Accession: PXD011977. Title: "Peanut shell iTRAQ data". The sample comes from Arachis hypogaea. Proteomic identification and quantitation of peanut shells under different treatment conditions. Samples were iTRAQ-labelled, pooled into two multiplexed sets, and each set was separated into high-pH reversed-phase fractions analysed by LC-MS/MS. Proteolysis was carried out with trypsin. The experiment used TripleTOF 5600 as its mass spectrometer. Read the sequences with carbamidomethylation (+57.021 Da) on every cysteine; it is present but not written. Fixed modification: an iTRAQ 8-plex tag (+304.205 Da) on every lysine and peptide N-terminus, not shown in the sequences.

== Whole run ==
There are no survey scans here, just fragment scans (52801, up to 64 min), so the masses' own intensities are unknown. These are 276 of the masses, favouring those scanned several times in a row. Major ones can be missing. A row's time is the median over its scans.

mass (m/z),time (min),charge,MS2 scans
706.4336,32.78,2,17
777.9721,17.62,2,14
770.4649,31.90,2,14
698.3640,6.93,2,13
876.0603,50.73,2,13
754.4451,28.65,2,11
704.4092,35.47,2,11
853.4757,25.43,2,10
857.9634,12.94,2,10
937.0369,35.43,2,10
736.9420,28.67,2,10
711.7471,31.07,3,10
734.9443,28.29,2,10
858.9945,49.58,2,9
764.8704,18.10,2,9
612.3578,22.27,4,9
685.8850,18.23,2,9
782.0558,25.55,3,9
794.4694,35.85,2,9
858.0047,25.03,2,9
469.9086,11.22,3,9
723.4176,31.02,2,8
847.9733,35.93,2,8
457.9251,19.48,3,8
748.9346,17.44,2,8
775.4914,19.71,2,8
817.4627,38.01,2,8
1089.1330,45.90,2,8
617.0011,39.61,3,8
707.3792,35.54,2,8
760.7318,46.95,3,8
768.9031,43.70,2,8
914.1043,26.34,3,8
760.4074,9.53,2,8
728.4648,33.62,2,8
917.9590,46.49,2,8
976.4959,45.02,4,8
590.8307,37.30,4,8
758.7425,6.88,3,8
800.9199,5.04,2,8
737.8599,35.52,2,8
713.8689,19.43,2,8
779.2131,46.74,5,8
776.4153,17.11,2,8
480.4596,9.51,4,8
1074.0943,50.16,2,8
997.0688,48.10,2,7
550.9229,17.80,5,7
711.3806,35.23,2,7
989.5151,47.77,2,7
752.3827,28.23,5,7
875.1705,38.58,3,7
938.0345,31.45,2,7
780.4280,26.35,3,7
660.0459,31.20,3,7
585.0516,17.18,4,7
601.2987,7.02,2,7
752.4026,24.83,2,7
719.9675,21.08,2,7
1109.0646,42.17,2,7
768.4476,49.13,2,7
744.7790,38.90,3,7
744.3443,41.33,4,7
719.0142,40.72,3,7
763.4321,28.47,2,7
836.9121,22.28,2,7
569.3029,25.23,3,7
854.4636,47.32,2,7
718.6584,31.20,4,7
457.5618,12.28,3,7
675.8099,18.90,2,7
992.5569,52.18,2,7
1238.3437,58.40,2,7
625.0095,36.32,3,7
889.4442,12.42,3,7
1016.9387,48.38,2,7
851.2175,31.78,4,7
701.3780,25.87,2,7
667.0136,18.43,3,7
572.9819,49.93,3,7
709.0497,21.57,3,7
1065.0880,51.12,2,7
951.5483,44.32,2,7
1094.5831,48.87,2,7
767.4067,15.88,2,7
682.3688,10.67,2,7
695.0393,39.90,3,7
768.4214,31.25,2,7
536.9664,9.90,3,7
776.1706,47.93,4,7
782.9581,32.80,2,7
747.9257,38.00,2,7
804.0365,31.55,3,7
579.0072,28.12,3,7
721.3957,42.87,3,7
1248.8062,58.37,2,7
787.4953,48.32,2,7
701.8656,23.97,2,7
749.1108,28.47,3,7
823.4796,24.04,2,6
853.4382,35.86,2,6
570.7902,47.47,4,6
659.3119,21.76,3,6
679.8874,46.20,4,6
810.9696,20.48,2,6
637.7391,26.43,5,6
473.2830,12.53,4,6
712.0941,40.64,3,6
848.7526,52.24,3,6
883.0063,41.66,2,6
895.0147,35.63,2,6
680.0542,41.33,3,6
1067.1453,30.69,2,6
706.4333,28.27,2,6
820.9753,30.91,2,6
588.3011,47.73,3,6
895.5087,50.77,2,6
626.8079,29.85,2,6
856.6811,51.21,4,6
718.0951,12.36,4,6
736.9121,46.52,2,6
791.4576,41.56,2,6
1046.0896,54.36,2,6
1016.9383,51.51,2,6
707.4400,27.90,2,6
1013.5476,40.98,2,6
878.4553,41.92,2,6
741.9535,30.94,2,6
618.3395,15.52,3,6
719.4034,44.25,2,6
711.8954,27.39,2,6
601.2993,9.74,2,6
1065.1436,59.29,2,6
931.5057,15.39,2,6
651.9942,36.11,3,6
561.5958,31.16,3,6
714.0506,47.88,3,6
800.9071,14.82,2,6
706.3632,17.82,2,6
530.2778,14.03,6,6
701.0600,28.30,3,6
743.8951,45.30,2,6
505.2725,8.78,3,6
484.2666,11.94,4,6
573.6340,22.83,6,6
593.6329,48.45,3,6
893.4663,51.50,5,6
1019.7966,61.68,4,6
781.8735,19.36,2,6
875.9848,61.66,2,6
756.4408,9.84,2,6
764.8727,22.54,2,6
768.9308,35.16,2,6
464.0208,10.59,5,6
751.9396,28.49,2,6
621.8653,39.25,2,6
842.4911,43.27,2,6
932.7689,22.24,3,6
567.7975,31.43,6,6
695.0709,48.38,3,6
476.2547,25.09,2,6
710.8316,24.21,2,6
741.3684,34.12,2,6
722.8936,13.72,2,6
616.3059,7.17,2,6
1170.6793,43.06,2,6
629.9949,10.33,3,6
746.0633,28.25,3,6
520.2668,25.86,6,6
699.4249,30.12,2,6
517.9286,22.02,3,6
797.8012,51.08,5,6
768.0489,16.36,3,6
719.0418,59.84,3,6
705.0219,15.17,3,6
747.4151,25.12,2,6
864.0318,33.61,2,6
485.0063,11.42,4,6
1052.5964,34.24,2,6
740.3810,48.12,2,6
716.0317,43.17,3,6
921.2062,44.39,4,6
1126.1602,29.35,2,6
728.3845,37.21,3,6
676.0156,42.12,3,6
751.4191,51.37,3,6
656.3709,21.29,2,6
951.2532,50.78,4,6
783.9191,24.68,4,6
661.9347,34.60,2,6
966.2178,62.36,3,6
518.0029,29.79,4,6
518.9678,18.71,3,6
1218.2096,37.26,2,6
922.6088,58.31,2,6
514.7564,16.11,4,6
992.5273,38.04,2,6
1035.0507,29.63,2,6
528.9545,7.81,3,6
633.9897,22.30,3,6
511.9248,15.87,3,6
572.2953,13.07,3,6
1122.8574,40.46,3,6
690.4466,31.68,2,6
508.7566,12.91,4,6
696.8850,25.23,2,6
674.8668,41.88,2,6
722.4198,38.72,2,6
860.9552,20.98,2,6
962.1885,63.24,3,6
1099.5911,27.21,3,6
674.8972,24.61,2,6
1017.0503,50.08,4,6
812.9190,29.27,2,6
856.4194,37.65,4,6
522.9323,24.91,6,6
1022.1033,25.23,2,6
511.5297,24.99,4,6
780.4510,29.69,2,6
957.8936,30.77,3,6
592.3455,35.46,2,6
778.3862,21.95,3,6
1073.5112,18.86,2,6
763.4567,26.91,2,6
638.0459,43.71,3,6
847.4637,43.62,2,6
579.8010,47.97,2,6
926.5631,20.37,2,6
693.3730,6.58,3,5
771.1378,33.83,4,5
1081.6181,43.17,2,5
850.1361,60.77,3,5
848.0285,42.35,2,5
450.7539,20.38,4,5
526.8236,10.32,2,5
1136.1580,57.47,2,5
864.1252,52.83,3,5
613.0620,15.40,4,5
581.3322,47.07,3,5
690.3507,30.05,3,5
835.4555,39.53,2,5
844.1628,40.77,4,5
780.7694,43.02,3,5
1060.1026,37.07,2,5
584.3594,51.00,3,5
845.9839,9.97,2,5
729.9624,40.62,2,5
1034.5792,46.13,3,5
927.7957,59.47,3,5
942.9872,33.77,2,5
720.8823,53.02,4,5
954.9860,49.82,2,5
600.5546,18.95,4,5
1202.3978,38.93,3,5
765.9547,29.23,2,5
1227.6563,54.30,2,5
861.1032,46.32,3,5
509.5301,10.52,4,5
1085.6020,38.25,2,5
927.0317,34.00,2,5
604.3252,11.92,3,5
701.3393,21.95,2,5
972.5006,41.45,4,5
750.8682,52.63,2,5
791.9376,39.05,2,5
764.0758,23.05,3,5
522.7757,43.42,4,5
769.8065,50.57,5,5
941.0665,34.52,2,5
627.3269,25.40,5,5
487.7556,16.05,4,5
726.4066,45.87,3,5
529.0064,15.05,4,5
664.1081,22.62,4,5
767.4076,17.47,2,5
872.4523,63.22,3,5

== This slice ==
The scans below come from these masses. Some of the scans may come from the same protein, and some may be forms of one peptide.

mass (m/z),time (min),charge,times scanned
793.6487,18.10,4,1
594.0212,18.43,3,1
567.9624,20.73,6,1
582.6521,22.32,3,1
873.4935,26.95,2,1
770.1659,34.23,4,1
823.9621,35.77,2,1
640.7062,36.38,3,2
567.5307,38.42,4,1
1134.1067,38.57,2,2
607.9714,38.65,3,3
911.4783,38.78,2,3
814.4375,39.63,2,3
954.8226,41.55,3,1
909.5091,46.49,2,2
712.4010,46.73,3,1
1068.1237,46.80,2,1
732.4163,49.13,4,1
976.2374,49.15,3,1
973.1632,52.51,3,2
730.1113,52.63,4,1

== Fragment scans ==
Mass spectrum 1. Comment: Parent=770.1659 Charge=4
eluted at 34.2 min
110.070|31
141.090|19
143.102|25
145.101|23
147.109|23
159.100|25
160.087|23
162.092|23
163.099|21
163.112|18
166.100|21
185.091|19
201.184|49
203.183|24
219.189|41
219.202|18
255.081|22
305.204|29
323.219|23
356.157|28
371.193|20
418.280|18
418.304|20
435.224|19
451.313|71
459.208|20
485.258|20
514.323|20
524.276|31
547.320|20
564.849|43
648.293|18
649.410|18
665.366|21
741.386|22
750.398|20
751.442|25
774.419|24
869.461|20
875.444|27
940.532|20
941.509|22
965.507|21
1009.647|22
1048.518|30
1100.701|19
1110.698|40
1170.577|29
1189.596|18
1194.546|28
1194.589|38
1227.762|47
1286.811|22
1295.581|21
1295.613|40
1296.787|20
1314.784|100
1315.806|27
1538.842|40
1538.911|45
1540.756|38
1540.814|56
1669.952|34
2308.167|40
Best hit: LRPGVVTTVSPGSNITFGDTHLAMFR
Confidence: highly likely
Source protein: FHA domain-containing protein (Ahy_B04g068997, A0A444ZBC4)
What each peak is:
mz,ion
1314.78,b10
1227.76,b9
1538.91,b13-NH3
564.85,b8++
1295.61,y11
1110.70,b8-H2O
1194.59,y10
1669.95,b14
110.07,immonium H
875.44,y7
774.42,y6
1009.65,b7-H2O
1296.79,b10-H2O
514.32,b7++
418.30,b1

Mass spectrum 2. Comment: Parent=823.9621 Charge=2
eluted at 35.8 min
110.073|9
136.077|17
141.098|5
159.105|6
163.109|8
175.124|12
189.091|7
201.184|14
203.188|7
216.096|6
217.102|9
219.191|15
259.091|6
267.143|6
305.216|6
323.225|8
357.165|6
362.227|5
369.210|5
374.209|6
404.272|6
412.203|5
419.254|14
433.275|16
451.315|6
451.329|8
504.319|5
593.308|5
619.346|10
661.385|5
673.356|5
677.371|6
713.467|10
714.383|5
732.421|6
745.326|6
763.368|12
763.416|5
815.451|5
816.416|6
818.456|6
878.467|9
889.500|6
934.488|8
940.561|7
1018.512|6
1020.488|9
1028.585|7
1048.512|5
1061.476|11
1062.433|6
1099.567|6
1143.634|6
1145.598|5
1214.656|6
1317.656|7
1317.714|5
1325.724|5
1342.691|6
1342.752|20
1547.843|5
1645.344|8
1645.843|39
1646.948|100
Best hit: QADLSDLLLQAR
Confidence: highly likely
Source protein: GYF domain-containing protein (Ahy_B06g084684, A0A444YSH4)
What each peak is:
mz,ion
1646.95,prec
433.28,b1
713.47,y6
619.35,b3
934.49,b6
732.42,b4
1214.66,y11
1143.63,y10
374.21,y3
815.45,prec-NH3++

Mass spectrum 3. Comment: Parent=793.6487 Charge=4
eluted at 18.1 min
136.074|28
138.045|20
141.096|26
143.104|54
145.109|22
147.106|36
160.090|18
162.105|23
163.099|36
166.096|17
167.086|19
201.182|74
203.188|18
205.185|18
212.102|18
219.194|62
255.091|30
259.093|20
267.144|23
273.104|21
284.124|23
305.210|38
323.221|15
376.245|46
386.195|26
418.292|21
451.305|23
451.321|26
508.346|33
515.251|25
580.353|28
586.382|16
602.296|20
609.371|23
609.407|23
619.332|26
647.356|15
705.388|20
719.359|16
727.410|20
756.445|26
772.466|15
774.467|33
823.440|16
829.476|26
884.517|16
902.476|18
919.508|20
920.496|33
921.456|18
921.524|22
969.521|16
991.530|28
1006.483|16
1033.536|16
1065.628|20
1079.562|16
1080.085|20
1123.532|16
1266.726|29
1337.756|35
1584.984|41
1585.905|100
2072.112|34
Best hit: APLTSPSATAETYTSADPDAPNEEK
Confidence: highly likely
Source protein: Uncharacterized protein (Ahy_B06g082057, A0A444YMN5)
What each peak is:
mz,ion
376.25,b1
305.21,intact tag
920.50,y5
774.47,b5
136.07,immonium Y
580.35,y2
991.53,y6
451.32,y1
756.45,b5-H2O
602.30,y8++
902.48,y5-H2O
921.46,y14++
586.38,b3
823.44,y4

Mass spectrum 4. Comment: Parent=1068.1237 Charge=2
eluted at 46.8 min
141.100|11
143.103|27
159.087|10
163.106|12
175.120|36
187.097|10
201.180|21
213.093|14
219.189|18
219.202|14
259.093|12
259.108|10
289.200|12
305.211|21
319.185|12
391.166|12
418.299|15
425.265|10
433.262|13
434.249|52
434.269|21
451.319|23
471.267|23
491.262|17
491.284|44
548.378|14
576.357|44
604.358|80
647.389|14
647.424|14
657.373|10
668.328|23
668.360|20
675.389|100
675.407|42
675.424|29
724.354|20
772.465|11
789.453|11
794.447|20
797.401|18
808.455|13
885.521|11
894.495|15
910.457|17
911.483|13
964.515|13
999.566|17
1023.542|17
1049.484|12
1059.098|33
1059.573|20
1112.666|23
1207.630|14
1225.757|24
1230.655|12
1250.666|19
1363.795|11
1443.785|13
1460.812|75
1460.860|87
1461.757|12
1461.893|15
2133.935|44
Best hit: EGLAPINLIIENELHR
Confidence: almost certain
Source protein: Branched-chain-amino-acid aminotransferase (Ahy_B05g079749, A0A444ZAT6)
What each peak is:
mz,ion
675.39,b4
604.36,b3
1460.81,y12
434.25,b1
491.28,b2
576.36,a3
175.12,y1
1059.10,prec-H2O++
1225.76,b9
1112.67,b8
305.21,intact tag
668.36,y5
1250.67,y10
797.40,y6
910.46,y7
999.57,b7
1023.54,y8
1443.79,y12-NH3
1363.80,y11
772.47,b5
885.52,b6
425.27,y3

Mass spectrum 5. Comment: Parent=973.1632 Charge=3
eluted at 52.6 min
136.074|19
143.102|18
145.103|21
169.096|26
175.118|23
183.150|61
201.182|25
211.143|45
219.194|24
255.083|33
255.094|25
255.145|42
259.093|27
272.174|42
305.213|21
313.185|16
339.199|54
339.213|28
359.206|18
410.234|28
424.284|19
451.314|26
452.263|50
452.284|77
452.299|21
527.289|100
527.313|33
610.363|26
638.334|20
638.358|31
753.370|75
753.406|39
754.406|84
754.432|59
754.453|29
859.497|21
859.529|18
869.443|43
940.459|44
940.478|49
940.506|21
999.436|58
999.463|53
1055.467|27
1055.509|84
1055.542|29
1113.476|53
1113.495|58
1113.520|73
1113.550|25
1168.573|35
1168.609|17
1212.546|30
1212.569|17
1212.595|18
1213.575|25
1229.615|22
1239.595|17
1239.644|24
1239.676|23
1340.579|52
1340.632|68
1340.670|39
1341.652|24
Best hit: FWDMDNVQPLQAIDADGGLPASPR
Confidence: almost certain
Source protein: CTLH domain-containing protein (Ahy_A09g046666, A0A445BQL9)
What each peak is:
mz,ion
527.29,y5
1055.51,y11
452.28,b1
1340.63,b8
754.43,y8
1113.50,b6
999.46,b5
940.48,y10
869.44,y9
255.15,y2-NH3
272.17,y2
638.36,b2
610.36,a2
1213.58,b7 isotope
1239.64,y13
175.12,y1
305.21,intact tag
424.28,a1
359.21,y3
1212.57,b7
1168.61,y12

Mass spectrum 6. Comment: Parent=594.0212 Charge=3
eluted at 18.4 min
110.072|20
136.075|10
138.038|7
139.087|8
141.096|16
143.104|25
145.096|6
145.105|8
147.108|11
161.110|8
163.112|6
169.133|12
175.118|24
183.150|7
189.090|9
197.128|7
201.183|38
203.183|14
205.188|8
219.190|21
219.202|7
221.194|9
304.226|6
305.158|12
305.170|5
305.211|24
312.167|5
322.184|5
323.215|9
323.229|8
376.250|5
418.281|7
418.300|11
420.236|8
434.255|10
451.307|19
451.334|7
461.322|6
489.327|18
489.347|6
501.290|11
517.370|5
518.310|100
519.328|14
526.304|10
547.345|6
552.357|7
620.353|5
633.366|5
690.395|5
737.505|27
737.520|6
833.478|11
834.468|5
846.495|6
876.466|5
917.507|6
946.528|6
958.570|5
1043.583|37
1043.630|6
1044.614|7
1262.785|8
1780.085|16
Best hit: KPLTVDPVFR
Confidence: almost certain
Source protein: CBM20 domain-containing protein (Ahy_B09g099418, A0A444XTP1)
What each peak is:
mz,ion
518.31,y4
1043.58,y9
175.12,y1
305.21,intact tag
1780.09,prec
305.16,y2-NH3
1262.79,b6
737.52,b1
946.53,y8
322.18,y2

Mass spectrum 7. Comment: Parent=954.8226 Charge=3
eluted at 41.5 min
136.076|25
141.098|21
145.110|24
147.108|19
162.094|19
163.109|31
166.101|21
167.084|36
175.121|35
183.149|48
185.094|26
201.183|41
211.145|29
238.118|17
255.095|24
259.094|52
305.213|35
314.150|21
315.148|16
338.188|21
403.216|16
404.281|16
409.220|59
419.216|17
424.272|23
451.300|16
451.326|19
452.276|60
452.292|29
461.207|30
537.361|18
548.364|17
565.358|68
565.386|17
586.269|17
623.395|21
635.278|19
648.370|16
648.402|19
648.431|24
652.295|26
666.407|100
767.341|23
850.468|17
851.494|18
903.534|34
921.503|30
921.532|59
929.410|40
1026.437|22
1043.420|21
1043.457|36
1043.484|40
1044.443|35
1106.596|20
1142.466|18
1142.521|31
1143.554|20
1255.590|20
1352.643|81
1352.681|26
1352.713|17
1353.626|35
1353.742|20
Best hit: FITPSAPSFEEPLVNYNQDAYR
Confidence: almost certain
Source protein: Eukaryotic translation initiation factor 3 subunit L (Ahy_A10g048141, A0A444X6U8)
What each peak is:
mz,ion
666.41,b3
1352.64,y11
565.36,b2
452.28,b1
409.22,y3
921.53,b6
183.15,int(PL-CO)
929.41,y7
1043.46,y8
305.21,intact tag
175.12,y1
903.53,b6-H2O
1142.52,y9
211.15,int(PL)
652.30,y5
136.08,immonium Y
1026.44,y8-NH3
338.19,y2
1255.59,y10
635.28,y5-NH3
648.40,b3-H2O
537.36,a2

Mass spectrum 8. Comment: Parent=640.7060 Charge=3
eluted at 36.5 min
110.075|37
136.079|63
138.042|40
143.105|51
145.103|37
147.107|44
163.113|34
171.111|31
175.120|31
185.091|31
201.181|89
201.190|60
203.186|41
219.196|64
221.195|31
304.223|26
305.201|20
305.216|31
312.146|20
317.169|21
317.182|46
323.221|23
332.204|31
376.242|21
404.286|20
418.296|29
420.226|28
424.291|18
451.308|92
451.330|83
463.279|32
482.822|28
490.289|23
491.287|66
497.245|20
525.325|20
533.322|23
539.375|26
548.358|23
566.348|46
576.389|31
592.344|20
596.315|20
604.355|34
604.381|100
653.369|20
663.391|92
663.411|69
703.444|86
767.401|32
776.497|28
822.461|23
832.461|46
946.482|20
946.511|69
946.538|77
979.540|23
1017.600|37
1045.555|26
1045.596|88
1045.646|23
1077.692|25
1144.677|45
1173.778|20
Best hit: WLVEGGVVLPDK
Confidence: almost certain
Source protein: Methyltransferase domain-containing protein (Ahy_B05g074628, A0A444YZD2)
What each peak is:
mz,ion
604.38,b2
663.39,y3
1045.60,b7
703.44,b3
946.54,b6
491.29,b1
566.35,y2
1144.68,b8
305.22,intact tag
332.20,y3++
576.39,a2
776.50,y4

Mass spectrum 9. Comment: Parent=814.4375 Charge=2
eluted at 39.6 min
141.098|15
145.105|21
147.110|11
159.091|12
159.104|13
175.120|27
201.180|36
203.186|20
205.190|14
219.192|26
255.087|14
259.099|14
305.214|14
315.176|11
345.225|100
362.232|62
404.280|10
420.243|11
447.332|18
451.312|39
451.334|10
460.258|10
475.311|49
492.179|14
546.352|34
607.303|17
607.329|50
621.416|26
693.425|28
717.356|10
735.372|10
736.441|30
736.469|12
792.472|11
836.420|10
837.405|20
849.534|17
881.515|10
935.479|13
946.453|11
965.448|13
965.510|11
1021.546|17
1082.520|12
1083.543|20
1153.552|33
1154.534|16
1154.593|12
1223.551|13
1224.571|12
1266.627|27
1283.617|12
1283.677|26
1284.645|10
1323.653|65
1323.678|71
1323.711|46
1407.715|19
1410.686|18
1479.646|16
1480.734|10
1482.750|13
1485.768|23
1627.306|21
Best hit: GIAFVNDFDIGR
Confidence: almost certain
Source protein: Beta-galactosidase (Ahy_A08g038958, A0A445BUV0)
What each peak is:
mz,ion
345.23,y3
362.23,b1
607.33,y5
475.31,b2
546.35,b3
1153.55,y10
693.43,b4
175.12,y1
1266.63,y11
1283.68,b9
1021.55,b7
1082.52,y9
792.47,b5
460.26,y4

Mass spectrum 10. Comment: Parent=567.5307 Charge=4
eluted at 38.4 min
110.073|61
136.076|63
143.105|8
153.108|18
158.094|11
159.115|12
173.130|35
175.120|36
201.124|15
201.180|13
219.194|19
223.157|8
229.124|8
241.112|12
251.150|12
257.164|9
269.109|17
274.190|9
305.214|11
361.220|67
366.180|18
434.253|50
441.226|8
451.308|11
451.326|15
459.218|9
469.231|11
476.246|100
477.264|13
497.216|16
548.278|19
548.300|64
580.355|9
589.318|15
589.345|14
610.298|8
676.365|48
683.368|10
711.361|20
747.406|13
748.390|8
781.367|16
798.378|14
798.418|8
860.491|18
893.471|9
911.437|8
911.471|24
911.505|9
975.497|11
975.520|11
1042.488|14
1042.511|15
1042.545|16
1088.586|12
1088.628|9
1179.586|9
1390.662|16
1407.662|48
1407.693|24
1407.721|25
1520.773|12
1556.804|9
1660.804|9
Best hit: ENYSIMHLDLASLDSVR
Confidence: almost certain
Source protein: NADPH-protochlorophyllide oxidoreductase (Ahy_A08g040226, A0A445BZ81)
What each peak is:
mz,ion
476.25,y4
361.22,y3
548.30,b2
136.08,immonium Y
110.07,immonium H
434.25,b1
676.37,y6
175.12,y1
173.13,int(SI-CO)
1407.69,b9
911.47,b5
711.36,b3
366.18,int(HLD)
860.49,y8
269.11,int(MH)
1390.66,b9-NH3
781.37,b4-NH3
497.22,int(MHLD)
201.12,int(SI)
1042.51,b6
798.38,b4
747.41,y7
1088.59,y10
1520.77,b10
251.15,int(HL)
241.11,int(MH-CO)
305.21,intact tag
158.09,y1-NH3
975.52,y9
683.37,a3
257.16,y2-NH3
459.22,y4-NH3
1179.59,b7
274.19,y2
1660.80,b12-H2O
1556.80,y14
893.47,b5-H2O
223.16,int(HL-CO)

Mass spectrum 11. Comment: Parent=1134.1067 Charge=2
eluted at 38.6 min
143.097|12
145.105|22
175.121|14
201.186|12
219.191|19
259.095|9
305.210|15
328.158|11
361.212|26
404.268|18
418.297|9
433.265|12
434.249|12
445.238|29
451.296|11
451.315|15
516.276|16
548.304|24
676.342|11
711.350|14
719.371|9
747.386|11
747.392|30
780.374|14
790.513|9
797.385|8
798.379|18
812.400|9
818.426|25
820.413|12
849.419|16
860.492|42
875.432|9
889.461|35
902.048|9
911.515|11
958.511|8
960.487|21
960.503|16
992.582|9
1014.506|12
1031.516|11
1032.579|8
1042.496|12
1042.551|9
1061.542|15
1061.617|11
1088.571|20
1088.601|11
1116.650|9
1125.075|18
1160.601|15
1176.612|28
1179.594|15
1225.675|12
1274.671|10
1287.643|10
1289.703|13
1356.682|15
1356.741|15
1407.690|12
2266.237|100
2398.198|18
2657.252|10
Same neutral mass as scan 10, in a different charge state and at about the same time. The peaks in common include that scan's b4, b7, b9, y1, y3, y7, y8 and y10.
Best hit: ENYSIMHLDLASLDSVR
Confidence: almost certain
Source protein: NADPH-protochlorophyllide oxidoreductase (Ahy_A08g040226, A0A445BZ81)
What each peak is:
mz,ion
860.49,y8
747.39,y7
361.21,y3
548.30,b2
1125.08,prec-H2O++
798.38,b4
1356.68,y12
1179.59,b7
711.35,b3
175.12,y1
780.37,b4-H2O
1407.69,b9
434.25,b1
1225.68,y11
1088.60,y10
1274.67,b8-H2O

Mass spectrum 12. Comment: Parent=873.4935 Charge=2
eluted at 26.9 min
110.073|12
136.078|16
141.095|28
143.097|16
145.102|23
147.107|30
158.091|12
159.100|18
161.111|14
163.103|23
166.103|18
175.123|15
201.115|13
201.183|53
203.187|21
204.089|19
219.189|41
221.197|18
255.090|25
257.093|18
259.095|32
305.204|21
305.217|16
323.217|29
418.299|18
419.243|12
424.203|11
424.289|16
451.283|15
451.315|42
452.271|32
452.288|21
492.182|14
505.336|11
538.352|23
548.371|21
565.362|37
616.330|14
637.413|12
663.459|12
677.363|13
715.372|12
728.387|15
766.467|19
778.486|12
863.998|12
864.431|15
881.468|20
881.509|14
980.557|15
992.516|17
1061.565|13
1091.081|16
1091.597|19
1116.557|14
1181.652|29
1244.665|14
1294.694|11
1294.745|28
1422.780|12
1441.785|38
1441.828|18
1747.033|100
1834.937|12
Best hit: FIGMQVEVSK
Confidence: almost certain
Source protein: non-specific serine/threonine protein kinase (Ahy_A08g039237, A0A445BVP3)
What each peak is:
mz,ion
451.32,y1
565.36,b2
1181.65,y8
1294.75,y9
538.35,y2
452.29,b1
881.47,b5
1091.60,b7-H2O
766.47,y4
424.29,a1
980.56,b6
637.41,y3

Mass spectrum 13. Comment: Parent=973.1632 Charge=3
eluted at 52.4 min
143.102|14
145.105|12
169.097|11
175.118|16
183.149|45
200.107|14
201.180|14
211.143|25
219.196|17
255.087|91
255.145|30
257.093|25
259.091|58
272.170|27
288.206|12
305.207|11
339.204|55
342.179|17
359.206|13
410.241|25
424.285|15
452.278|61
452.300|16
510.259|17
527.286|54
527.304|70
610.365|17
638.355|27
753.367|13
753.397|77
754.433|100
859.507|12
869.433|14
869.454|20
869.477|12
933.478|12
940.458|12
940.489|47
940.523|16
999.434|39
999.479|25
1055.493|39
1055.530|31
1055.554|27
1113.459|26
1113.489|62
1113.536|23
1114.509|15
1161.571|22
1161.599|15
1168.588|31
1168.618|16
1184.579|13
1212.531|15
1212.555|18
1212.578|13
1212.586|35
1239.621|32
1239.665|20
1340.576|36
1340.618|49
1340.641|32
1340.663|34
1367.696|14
The same precursor as scan 5 and at about the same time. Recurring here: that scan's y3, y5, y8, y9, y10, y11, y12 and y13.
Best hit: FWDMDNVQPLQAIDADGGLPASPR
Confidence: almost certain
Source protein: CTLH domain-containing protein (Ahy_A09g046666, A0A445BQL9)
What each peak is:
mz,ion
754.43,y8
753.40,b3
1113.49,b6
452.28,b1
527.29,y5
1340.62,b8
940.49,y10
183.15,int(PL-CO)
999.43,b5
1239.62,y13
1168.59,y12
1055.53,y11
255.15,y2-NH3
272.17,y2
638.36,b2
211.14,int(PL)
869.45,y9
1212.56,b7
510.26,y5-NH3
610.37,a2
342.18,y3-NH3
175.12,y1
424.29,a1
1367.70,y14
359.21,y3
169.10,int(PA)

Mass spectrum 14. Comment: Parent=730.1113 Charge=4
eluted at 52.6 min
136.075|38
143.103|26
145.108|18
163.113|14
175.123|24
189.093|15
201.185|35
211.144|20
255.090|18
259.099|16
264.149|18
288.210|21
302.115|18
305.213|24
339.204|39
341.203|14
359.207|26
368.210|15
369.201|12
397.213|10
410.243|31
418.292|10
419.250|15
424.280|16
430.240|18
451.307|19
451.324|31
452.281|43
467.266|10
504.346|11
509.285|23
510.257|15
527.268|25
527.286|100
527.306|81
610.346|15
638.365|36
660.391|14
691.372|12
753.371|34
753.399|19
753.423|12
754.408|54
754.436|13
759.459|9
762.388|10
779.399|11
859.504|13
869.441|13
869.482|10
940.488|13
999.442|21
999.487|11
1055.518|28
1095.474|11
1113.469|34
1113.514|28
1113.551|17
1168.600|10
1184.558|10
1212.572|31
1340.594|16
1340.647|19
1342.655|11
Same neutral mass as scan 5, in a different charge state and at about the same time. Shared peaks include that scan's b7, b8, y3, y5, y9, y10, y11 and y12.
Best hit: FWDMDNVQPLQAIDADGGLPASPR
Confidence: almost certain
Source protein: CTLH domain-containing protein (Ahy_A09g046666, A0A445BQL9)
What each peak is:
mz,ion
527.29,y5
754.41,y8
452.28,b1
339.20,int(QPL)
638.37,b2
1212.57,b7
410.24,int(PLQA)
1113.51,b6
1055.52,y11
359.21,y3
305.21,intact tag
509.29,y5-H2O
999.44,b5
753.40,b3
1340.65,b8
430.24,y4
264.15,y5++
424.28,a1
510.26,y5-NH3
940.49,y10
869.44,y9
369.20,y8-NH3++
1095.47,b6-H2O
467.27,int(QPLQ)
1168.60,y12

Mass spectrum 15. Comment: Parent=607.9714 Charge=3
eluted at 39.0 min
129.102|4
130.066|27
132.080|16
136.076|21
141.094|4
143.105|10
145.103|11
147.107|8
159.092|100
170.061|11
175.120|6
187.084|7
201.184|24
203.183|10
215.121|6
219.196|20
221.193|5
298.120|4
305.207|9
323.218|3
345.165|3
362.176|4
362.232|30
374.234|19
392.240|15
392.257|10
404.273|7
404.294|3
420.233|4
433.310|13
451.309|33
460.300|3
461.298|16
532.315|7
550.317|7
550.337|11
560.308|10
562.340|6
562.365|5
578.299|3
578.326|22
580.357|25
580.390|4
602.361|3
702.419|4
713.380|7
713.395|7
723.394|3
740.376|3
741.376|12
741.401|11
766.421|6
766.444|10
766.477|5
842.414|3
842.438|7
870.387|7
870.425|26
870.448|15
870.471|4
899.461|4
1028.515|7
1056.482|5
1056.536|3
Best hit: SWYEWWEK
Confidence: almost certain
Source protein: Valine--tRNA ligase, mitochondrial (Ahy_A10g047195, A0A445B1V1)
What each peak is:
mz,ion
159.09,immonium W
451.31,y1
870.43,b4
580.36,y2
578.33,b2
136.08,immonium Y
392.24,b1
741.38,b3
550.34,a2
766.44,y3
560.31,b2-H2O
713.40,a3
562.34,y2-H2O
1056.48,b5

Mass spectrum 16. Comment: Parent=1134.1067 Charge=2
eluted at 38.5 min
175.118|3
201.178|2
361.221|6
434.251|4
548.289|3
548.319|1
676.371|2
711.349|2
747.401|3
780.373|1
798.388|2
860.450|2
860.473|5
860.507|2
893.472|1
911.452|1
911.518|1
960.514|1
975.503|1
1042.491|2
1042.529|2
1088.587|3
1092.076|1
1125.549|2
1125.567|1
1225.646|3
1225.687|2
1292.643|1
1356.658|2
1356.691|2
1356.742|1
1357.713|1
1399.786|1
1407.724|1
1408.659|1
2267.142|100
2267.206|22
Same precursor as scan 11 and at about the same time. Recurring here: scan 11's b3, b4, y1, y3, y7, y8, y10 and y12.
Best hit: ENYSIMHLDLASLDSVR
Confidence: almost certain
Source protein: NADPH-protochlorophyllide oxidoreductase (Ahy_A08g040226, A0A445BZ81)
What each peak is:
mz,ion
2267.14,prec
361.22,y3
860.47,y8
434.25,b1
1088.59,y10
548.29,b2
1225.65,y11
747.40,y7
175.12,y1
711.35,b3
798.39,b4
1042.53,b6
860.45,y15++
1356.69,y12
676.37,y6
1125.57,prec-NH3++
780.37,b4-H2O
893.47,b5-H2O
1292.64,b8
975.50,y9

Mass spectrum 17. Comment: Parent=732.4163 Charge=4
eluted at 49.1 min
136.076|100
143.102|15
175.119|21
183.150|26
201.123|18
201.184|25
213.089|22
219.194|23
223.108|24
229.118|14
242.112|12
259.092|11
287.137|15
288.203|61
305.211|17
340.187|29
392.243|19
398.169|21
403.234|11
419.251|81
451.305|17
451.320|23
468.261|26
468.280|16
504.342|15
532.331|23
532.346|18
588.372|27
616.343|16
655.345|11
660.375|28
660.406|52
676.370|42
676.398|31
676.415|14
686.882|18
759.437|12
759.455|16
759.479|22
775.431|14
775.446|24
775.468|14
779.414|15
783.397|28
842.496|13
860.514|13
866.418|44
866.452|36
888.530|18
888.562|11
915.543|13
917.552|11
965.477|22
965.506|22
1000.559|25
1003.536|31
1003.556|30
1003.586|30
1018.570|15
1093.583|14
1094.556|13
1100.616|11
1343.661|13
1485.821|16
Best hit: SLGNVIDPIEVIN[Deamidated]GISLEGLHK
Confidence: less likely
Source protein: Valine--tRNA ligase, mitochondrial (Ahy_A10g047195, A0A445B1V1), if the peptide is right
What each peak is:
mz,ion
676.40,b4
1003.59,b7
588.37,y2
451.32,y1
392.24,b1
686.88,y10++
888.53,b6
305.21,intact tag
775.47,b5
1100.62,b8

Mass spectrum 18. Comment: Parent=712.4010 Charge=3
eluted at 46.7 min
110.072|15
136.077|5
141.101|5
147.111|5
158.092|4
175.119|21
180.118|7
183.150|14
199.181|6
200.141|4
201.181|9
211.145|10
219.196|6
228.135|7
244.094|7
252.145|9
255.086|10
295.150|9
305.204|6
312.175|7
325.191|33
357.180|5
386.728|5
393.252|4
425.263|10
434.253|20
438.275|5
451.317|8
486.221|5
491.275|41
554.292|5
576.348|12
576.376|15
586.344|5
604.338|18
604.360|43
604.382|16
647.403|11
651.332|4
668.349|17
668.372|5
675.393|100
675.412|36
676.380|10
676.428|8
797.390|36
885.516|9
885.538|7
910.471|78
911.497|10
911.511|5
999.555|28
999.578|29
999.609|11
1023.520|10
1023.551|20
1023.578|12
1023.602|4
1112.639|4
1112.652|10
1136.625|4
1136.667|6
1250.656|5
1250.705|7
The same neutral mass as scan 4, in a different charge state and at about the same time. Recurring here: scan 4's b7, b8, y1, y3, y5, y6, y7 and y8.
Best hit: EGLAPINLIIENELHR
Confidence: almost certain
Source protein: Branched-chain-amino-acid aminotransferase (Ahy_B05g079749, A0A444ZAT6)
What each peak is:
mz,ion
675.39,b4
910.47,y7
604.36,b3
491.28,b2
797.39,y6
999.58,b7
175.12,y1
1023.55,y8
434.25,b1
668.35,y5
110.07,immonium H
576.38,a3
183.15,int(PI-CO)
647.40,a4
1112.65,b8
425.26,y3
211.15,int(PI)
295.15,y2-NH3
885.54,b6
228.14,int(IN)
312.18,y2
244.09,int(EN)
1250.71,y10
486.22,int(IENE)
586.34,b3-H2O
651.33,y5-NH3
1136.63,y9
158.09,y1-NH3

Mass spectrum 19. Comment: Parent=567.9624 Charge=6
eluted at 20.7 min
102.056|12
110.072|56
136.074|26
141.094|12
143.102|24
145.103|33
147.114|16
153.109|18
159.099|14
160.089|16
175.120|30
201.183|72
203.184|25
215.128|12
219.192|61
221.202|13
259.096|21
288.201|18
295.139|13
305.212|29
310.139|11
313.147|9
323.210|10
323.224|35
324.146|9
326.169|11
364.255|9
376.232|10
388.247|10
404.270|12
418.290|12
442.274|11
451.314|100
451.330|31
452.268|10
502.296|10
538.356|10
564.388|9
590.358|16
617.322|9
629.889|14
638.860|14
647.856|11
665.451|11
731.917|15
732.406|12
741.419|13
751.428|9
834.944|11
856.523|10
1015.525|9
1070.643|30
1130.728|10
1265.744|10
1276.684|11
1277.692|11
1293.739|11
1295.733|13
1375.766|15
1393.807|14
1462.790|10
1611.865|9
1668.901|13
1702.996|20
Best hit: unknown

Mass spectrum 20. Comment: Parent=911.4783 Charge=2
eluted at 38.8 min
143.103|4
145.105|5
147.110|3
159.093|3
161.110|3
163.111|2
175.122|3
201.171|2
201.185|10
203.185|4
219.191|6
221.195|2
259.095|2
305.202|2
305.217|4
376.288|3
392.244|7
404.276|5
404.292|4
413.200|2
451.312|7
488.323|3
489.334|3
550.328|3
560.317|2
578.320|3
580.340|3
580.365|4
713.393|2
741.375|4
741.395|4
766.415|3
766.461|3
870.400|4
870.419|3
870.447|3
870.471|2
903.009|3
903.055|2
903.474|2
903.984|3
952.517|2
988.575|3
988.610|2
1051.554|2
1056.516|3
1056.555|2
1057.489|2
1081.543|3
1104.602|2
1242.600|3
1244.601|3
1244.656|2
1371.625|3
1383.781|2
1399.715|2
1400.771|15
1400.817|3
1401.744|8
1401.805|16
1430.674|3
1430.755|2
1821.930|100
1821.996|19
Same neutral mass as scan 15, in a different charge state and at about the same time. Recurring here: that scan's b1, b2, b4, y1 and y2.
Best hit: SWYEWWEK
Confidence: almost certain
Source protein: Valine--tRNA ligase, mitochondrial (Ahy_A10g047195, A0A445B1V1)
What each peak is:
mz,ion
1821.93,prec
451.31,y1
392.24,b1
741.40,b3
580.37,y2
550.33,a2
870.42,b4
1081.54,y5
1242.60,b6
1371.63,b7
159.09,immonium W
578.32,b2
1244.60,y6
1056.52,b5
952.52,y4
713.39,a3
560.32,b2-H2O

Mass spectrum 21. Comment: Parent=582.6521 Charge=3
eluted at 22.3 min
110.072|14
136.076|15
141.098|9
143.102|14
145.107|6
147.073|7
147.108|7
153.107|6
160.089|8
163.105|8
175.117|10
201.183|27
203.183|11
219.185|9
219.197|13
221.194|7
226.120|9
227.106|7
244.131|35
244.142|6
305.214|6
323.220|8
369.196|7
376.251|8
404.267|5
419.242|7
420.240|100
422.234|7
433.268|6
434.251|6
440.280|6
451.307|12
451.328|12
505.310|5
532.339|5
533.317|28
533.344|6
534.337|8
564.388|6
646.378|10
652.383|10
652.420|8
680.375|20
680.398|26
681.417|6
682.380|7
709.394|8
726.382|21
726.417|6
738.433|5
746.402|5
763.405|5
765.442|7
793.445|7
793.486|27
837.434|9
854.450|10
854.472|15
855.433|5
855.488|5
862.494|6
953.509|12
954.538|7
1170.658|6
Best hit: DIFIVQTRPQPQ
Confidence: almost certain
Source protein: CBM20 domain-containing protein (Ahy_B09g099418, A0A444XTP1)
What each peak is:
mz,ion
420.24,b1
244.13,y2
533.32,b2
793.49,b4
680.40,b3
726.38,y6
953.51,y8
854.45,y7
226.12,y2-H2O
837.43,y7-NH3
227.11,y2-NH3
305.21,intact tag

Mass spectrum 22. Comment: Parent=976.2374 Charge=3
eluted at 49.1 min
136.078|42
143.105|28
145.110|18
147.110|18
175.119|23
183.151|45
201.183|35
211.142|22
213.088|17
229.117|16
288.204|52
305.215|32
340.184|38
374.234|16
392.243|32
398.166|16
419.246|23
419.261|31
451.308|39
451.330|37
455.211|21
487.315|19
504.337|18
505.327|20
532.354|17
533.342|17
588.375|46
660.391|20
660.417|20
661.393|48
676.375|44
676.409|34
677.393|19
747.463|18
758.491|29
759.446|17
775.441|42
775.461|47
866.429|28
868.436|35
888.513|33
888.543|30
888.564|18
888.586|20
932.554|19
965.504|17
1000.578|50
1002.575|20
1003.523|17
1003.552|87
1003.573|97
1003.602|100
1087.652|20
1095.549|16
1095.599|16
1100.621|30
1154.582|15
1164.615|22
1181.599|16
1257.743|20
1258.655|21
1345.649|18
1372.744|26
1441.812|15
Best hit: SLGNVIDPIEVINGISLEGLHK isolated at M+1
Confidence: about even
Lower-ranked matches: SLGNVIDPIEVIN[Deamidated]GISLEGLHK, about even
Source protein: Valine--tRNA ligase, mitochondrial (Ahy_A10g047195, A0A445B1V1)
What each peak is for the leading candidate:
mz,ion
1003.57,b7
775.46,b5
588.38,y2
340.18,int(PIE)
392.24,b1
1100.62,b8
888.54,b6
455.21,int(DPIE)
505.33,b2
1257.74,y9
677.39,y10-H2O++
487.32,b2-H2O
747.46,a5
1441.81,b11

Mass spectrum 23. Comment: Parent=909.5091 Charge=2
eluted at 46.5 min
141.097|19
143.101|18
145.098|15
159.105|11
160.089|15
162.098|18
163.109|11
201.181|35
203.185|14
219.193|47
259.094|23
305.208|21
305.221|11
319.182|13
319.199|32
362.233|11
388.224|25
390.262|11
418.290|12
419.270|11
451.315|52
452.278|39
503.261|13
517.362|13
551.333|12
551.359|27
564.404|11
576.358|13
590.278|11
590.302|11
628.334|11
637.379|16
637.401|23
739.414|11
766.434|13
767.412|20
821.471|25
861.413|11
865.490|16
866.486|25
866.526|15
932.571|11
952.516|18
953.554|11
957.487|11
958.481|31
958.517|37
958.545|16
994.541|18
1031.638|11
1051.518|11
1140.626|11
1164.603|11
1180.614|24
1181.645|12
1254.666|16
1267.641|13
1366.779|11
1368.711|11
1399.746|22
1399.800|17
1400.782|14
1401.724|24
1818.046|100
Best hit: FVSEVWEWK
Confidence: almost certain
Source protein: Valine--tRNA ligase, mitochondrial (Ahy_A10g047195, A0A445B1V1)
What each peak is:
mz,ion
451.32,y1
452.28,b1
551.36,b2
866.49,b5
1180.61,y6
637.40,y2
305.21,intact tag
767.41,b4
952.52,y4
1267.64,y7
766.43,y3

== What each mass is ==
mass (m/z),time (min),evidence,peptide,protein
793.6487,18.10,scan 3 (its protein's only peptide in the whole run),APLTSPSATAETYTSADPDAPNEEK,Uncharacterized protein (A0A444YMN5) (rests on one peptide)
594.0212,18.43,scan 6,KPLTVDPVFR,CBM20 domain-containing protein (A0A444XTP1)
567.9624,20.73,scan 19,unknown,-
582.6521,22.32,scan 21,DIFIVQTRPQPQ,CBM20 domain-containing protein (A0A444XTP1)
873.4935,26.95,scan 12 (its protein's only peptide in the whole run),FIGMQVEVSK,non-specific serine/threonine protein kinase (A0A445BVP3) (rests on one peptide)
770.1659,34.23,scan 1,LRPGVVTTVSPGSNITFGDTHLAMFR,FHA domain-containing protein (A0A444ZBC4)
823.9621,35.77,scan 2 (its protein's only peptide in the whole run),QADLSDLLLQAR,GYF domain-containing protein (A0A444YSH4) (rests on one peptide)
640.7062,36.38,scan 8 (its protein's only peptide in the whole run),WLVEGGVVLPDK,Methyltransferase domain-containing protein (A0A444YZD2) (rests on one peptide)
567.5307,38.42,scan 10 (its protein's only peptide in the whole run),ENYSIMHLDLASLDSVR,NADPH-protochlorophyllide oxidoreductase (A0A445BZ81) (rests on one peptide)
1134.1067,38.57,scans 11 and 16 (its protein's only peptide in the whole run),ENYSIMHLDLASLDSVR,NADPH-protochlorophyllide oxidoreductase (A0A445BZ81) (rests on one peptide)
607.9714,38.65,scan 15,SWYEWWEK,"Valine--tRNA ligase, mitochondrial (A0A445B1V1)"
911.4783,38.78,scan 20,SWYEWWEK,"Valine--tRNA ligase, mitochondrial (A0A445B1V1)"
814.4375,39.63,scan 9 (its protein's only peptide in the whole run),GIAFVNDFDIGR,Beta-galactosidase (A0A445BUV0) (rests on one peptide)
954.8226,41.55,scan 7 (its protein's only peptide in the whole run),FITPSAPSFEEPLVNYNQDAYR,Eukaryotic translation initiation factor 3 subunit L (A0A444X6U8) (rests on one peptide)
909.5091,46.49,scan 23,FVSEVWEWK,"Valine--tRNA ligase, mitochondrial (A0A445B1V1)"
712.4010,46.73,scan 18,EGLAPINLIIENELHR,Branched-chain-amino-acid aminotransferase (A0A444ZAT6)
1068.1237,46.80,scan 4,EGLAPINLIIENELHR,Branched-chain-amino-acid aminotransferase (A0A444ZAT6)
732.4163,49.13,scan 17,SLGNVIDPIEVIN[Deamidated]GISLEGLHK (only a guess),"Valine--tRNA ligase, mitochondrial (A0A445B1V1), if the peptide is right"
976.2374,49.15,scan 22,SLGNVIDPIEVINGISLEGLHK isolated at M+1 (uncertain),"Valine--tRNA ligase, mitochondrial (A0A445B1V1)"
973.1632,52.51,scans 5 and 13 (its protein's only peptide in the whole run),FWDMDNVQPLQAIDADGGLPASPR,CTLH domain-containing protein (A0A445BQL9) (rests on one peptide)
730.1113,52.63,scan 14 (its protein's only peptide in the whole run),FWDMDNVQPLQAIDADGGLPASPR,CTLH domain-containing protein (A0A445BQL9) (rests on one peptide)

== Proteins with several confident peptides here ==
- Scans 6 and 21: 2 peptides of CBM20 domain-containing protein (Ahy_B09g099418, A0A444XTP1). These scans cover residues 1170-1179 and 1211-1222 of its 1222 residues.
- Scans 15, 20, 22 and 23: 3 peptides of Valine--tRNA ligase, mitochondrial (Ahy_A10g047195, A0A445B1V1). These scans cover residues 101-108, 198-206 and 652-673 of its 1047 residues. Scan 17 may belong here too.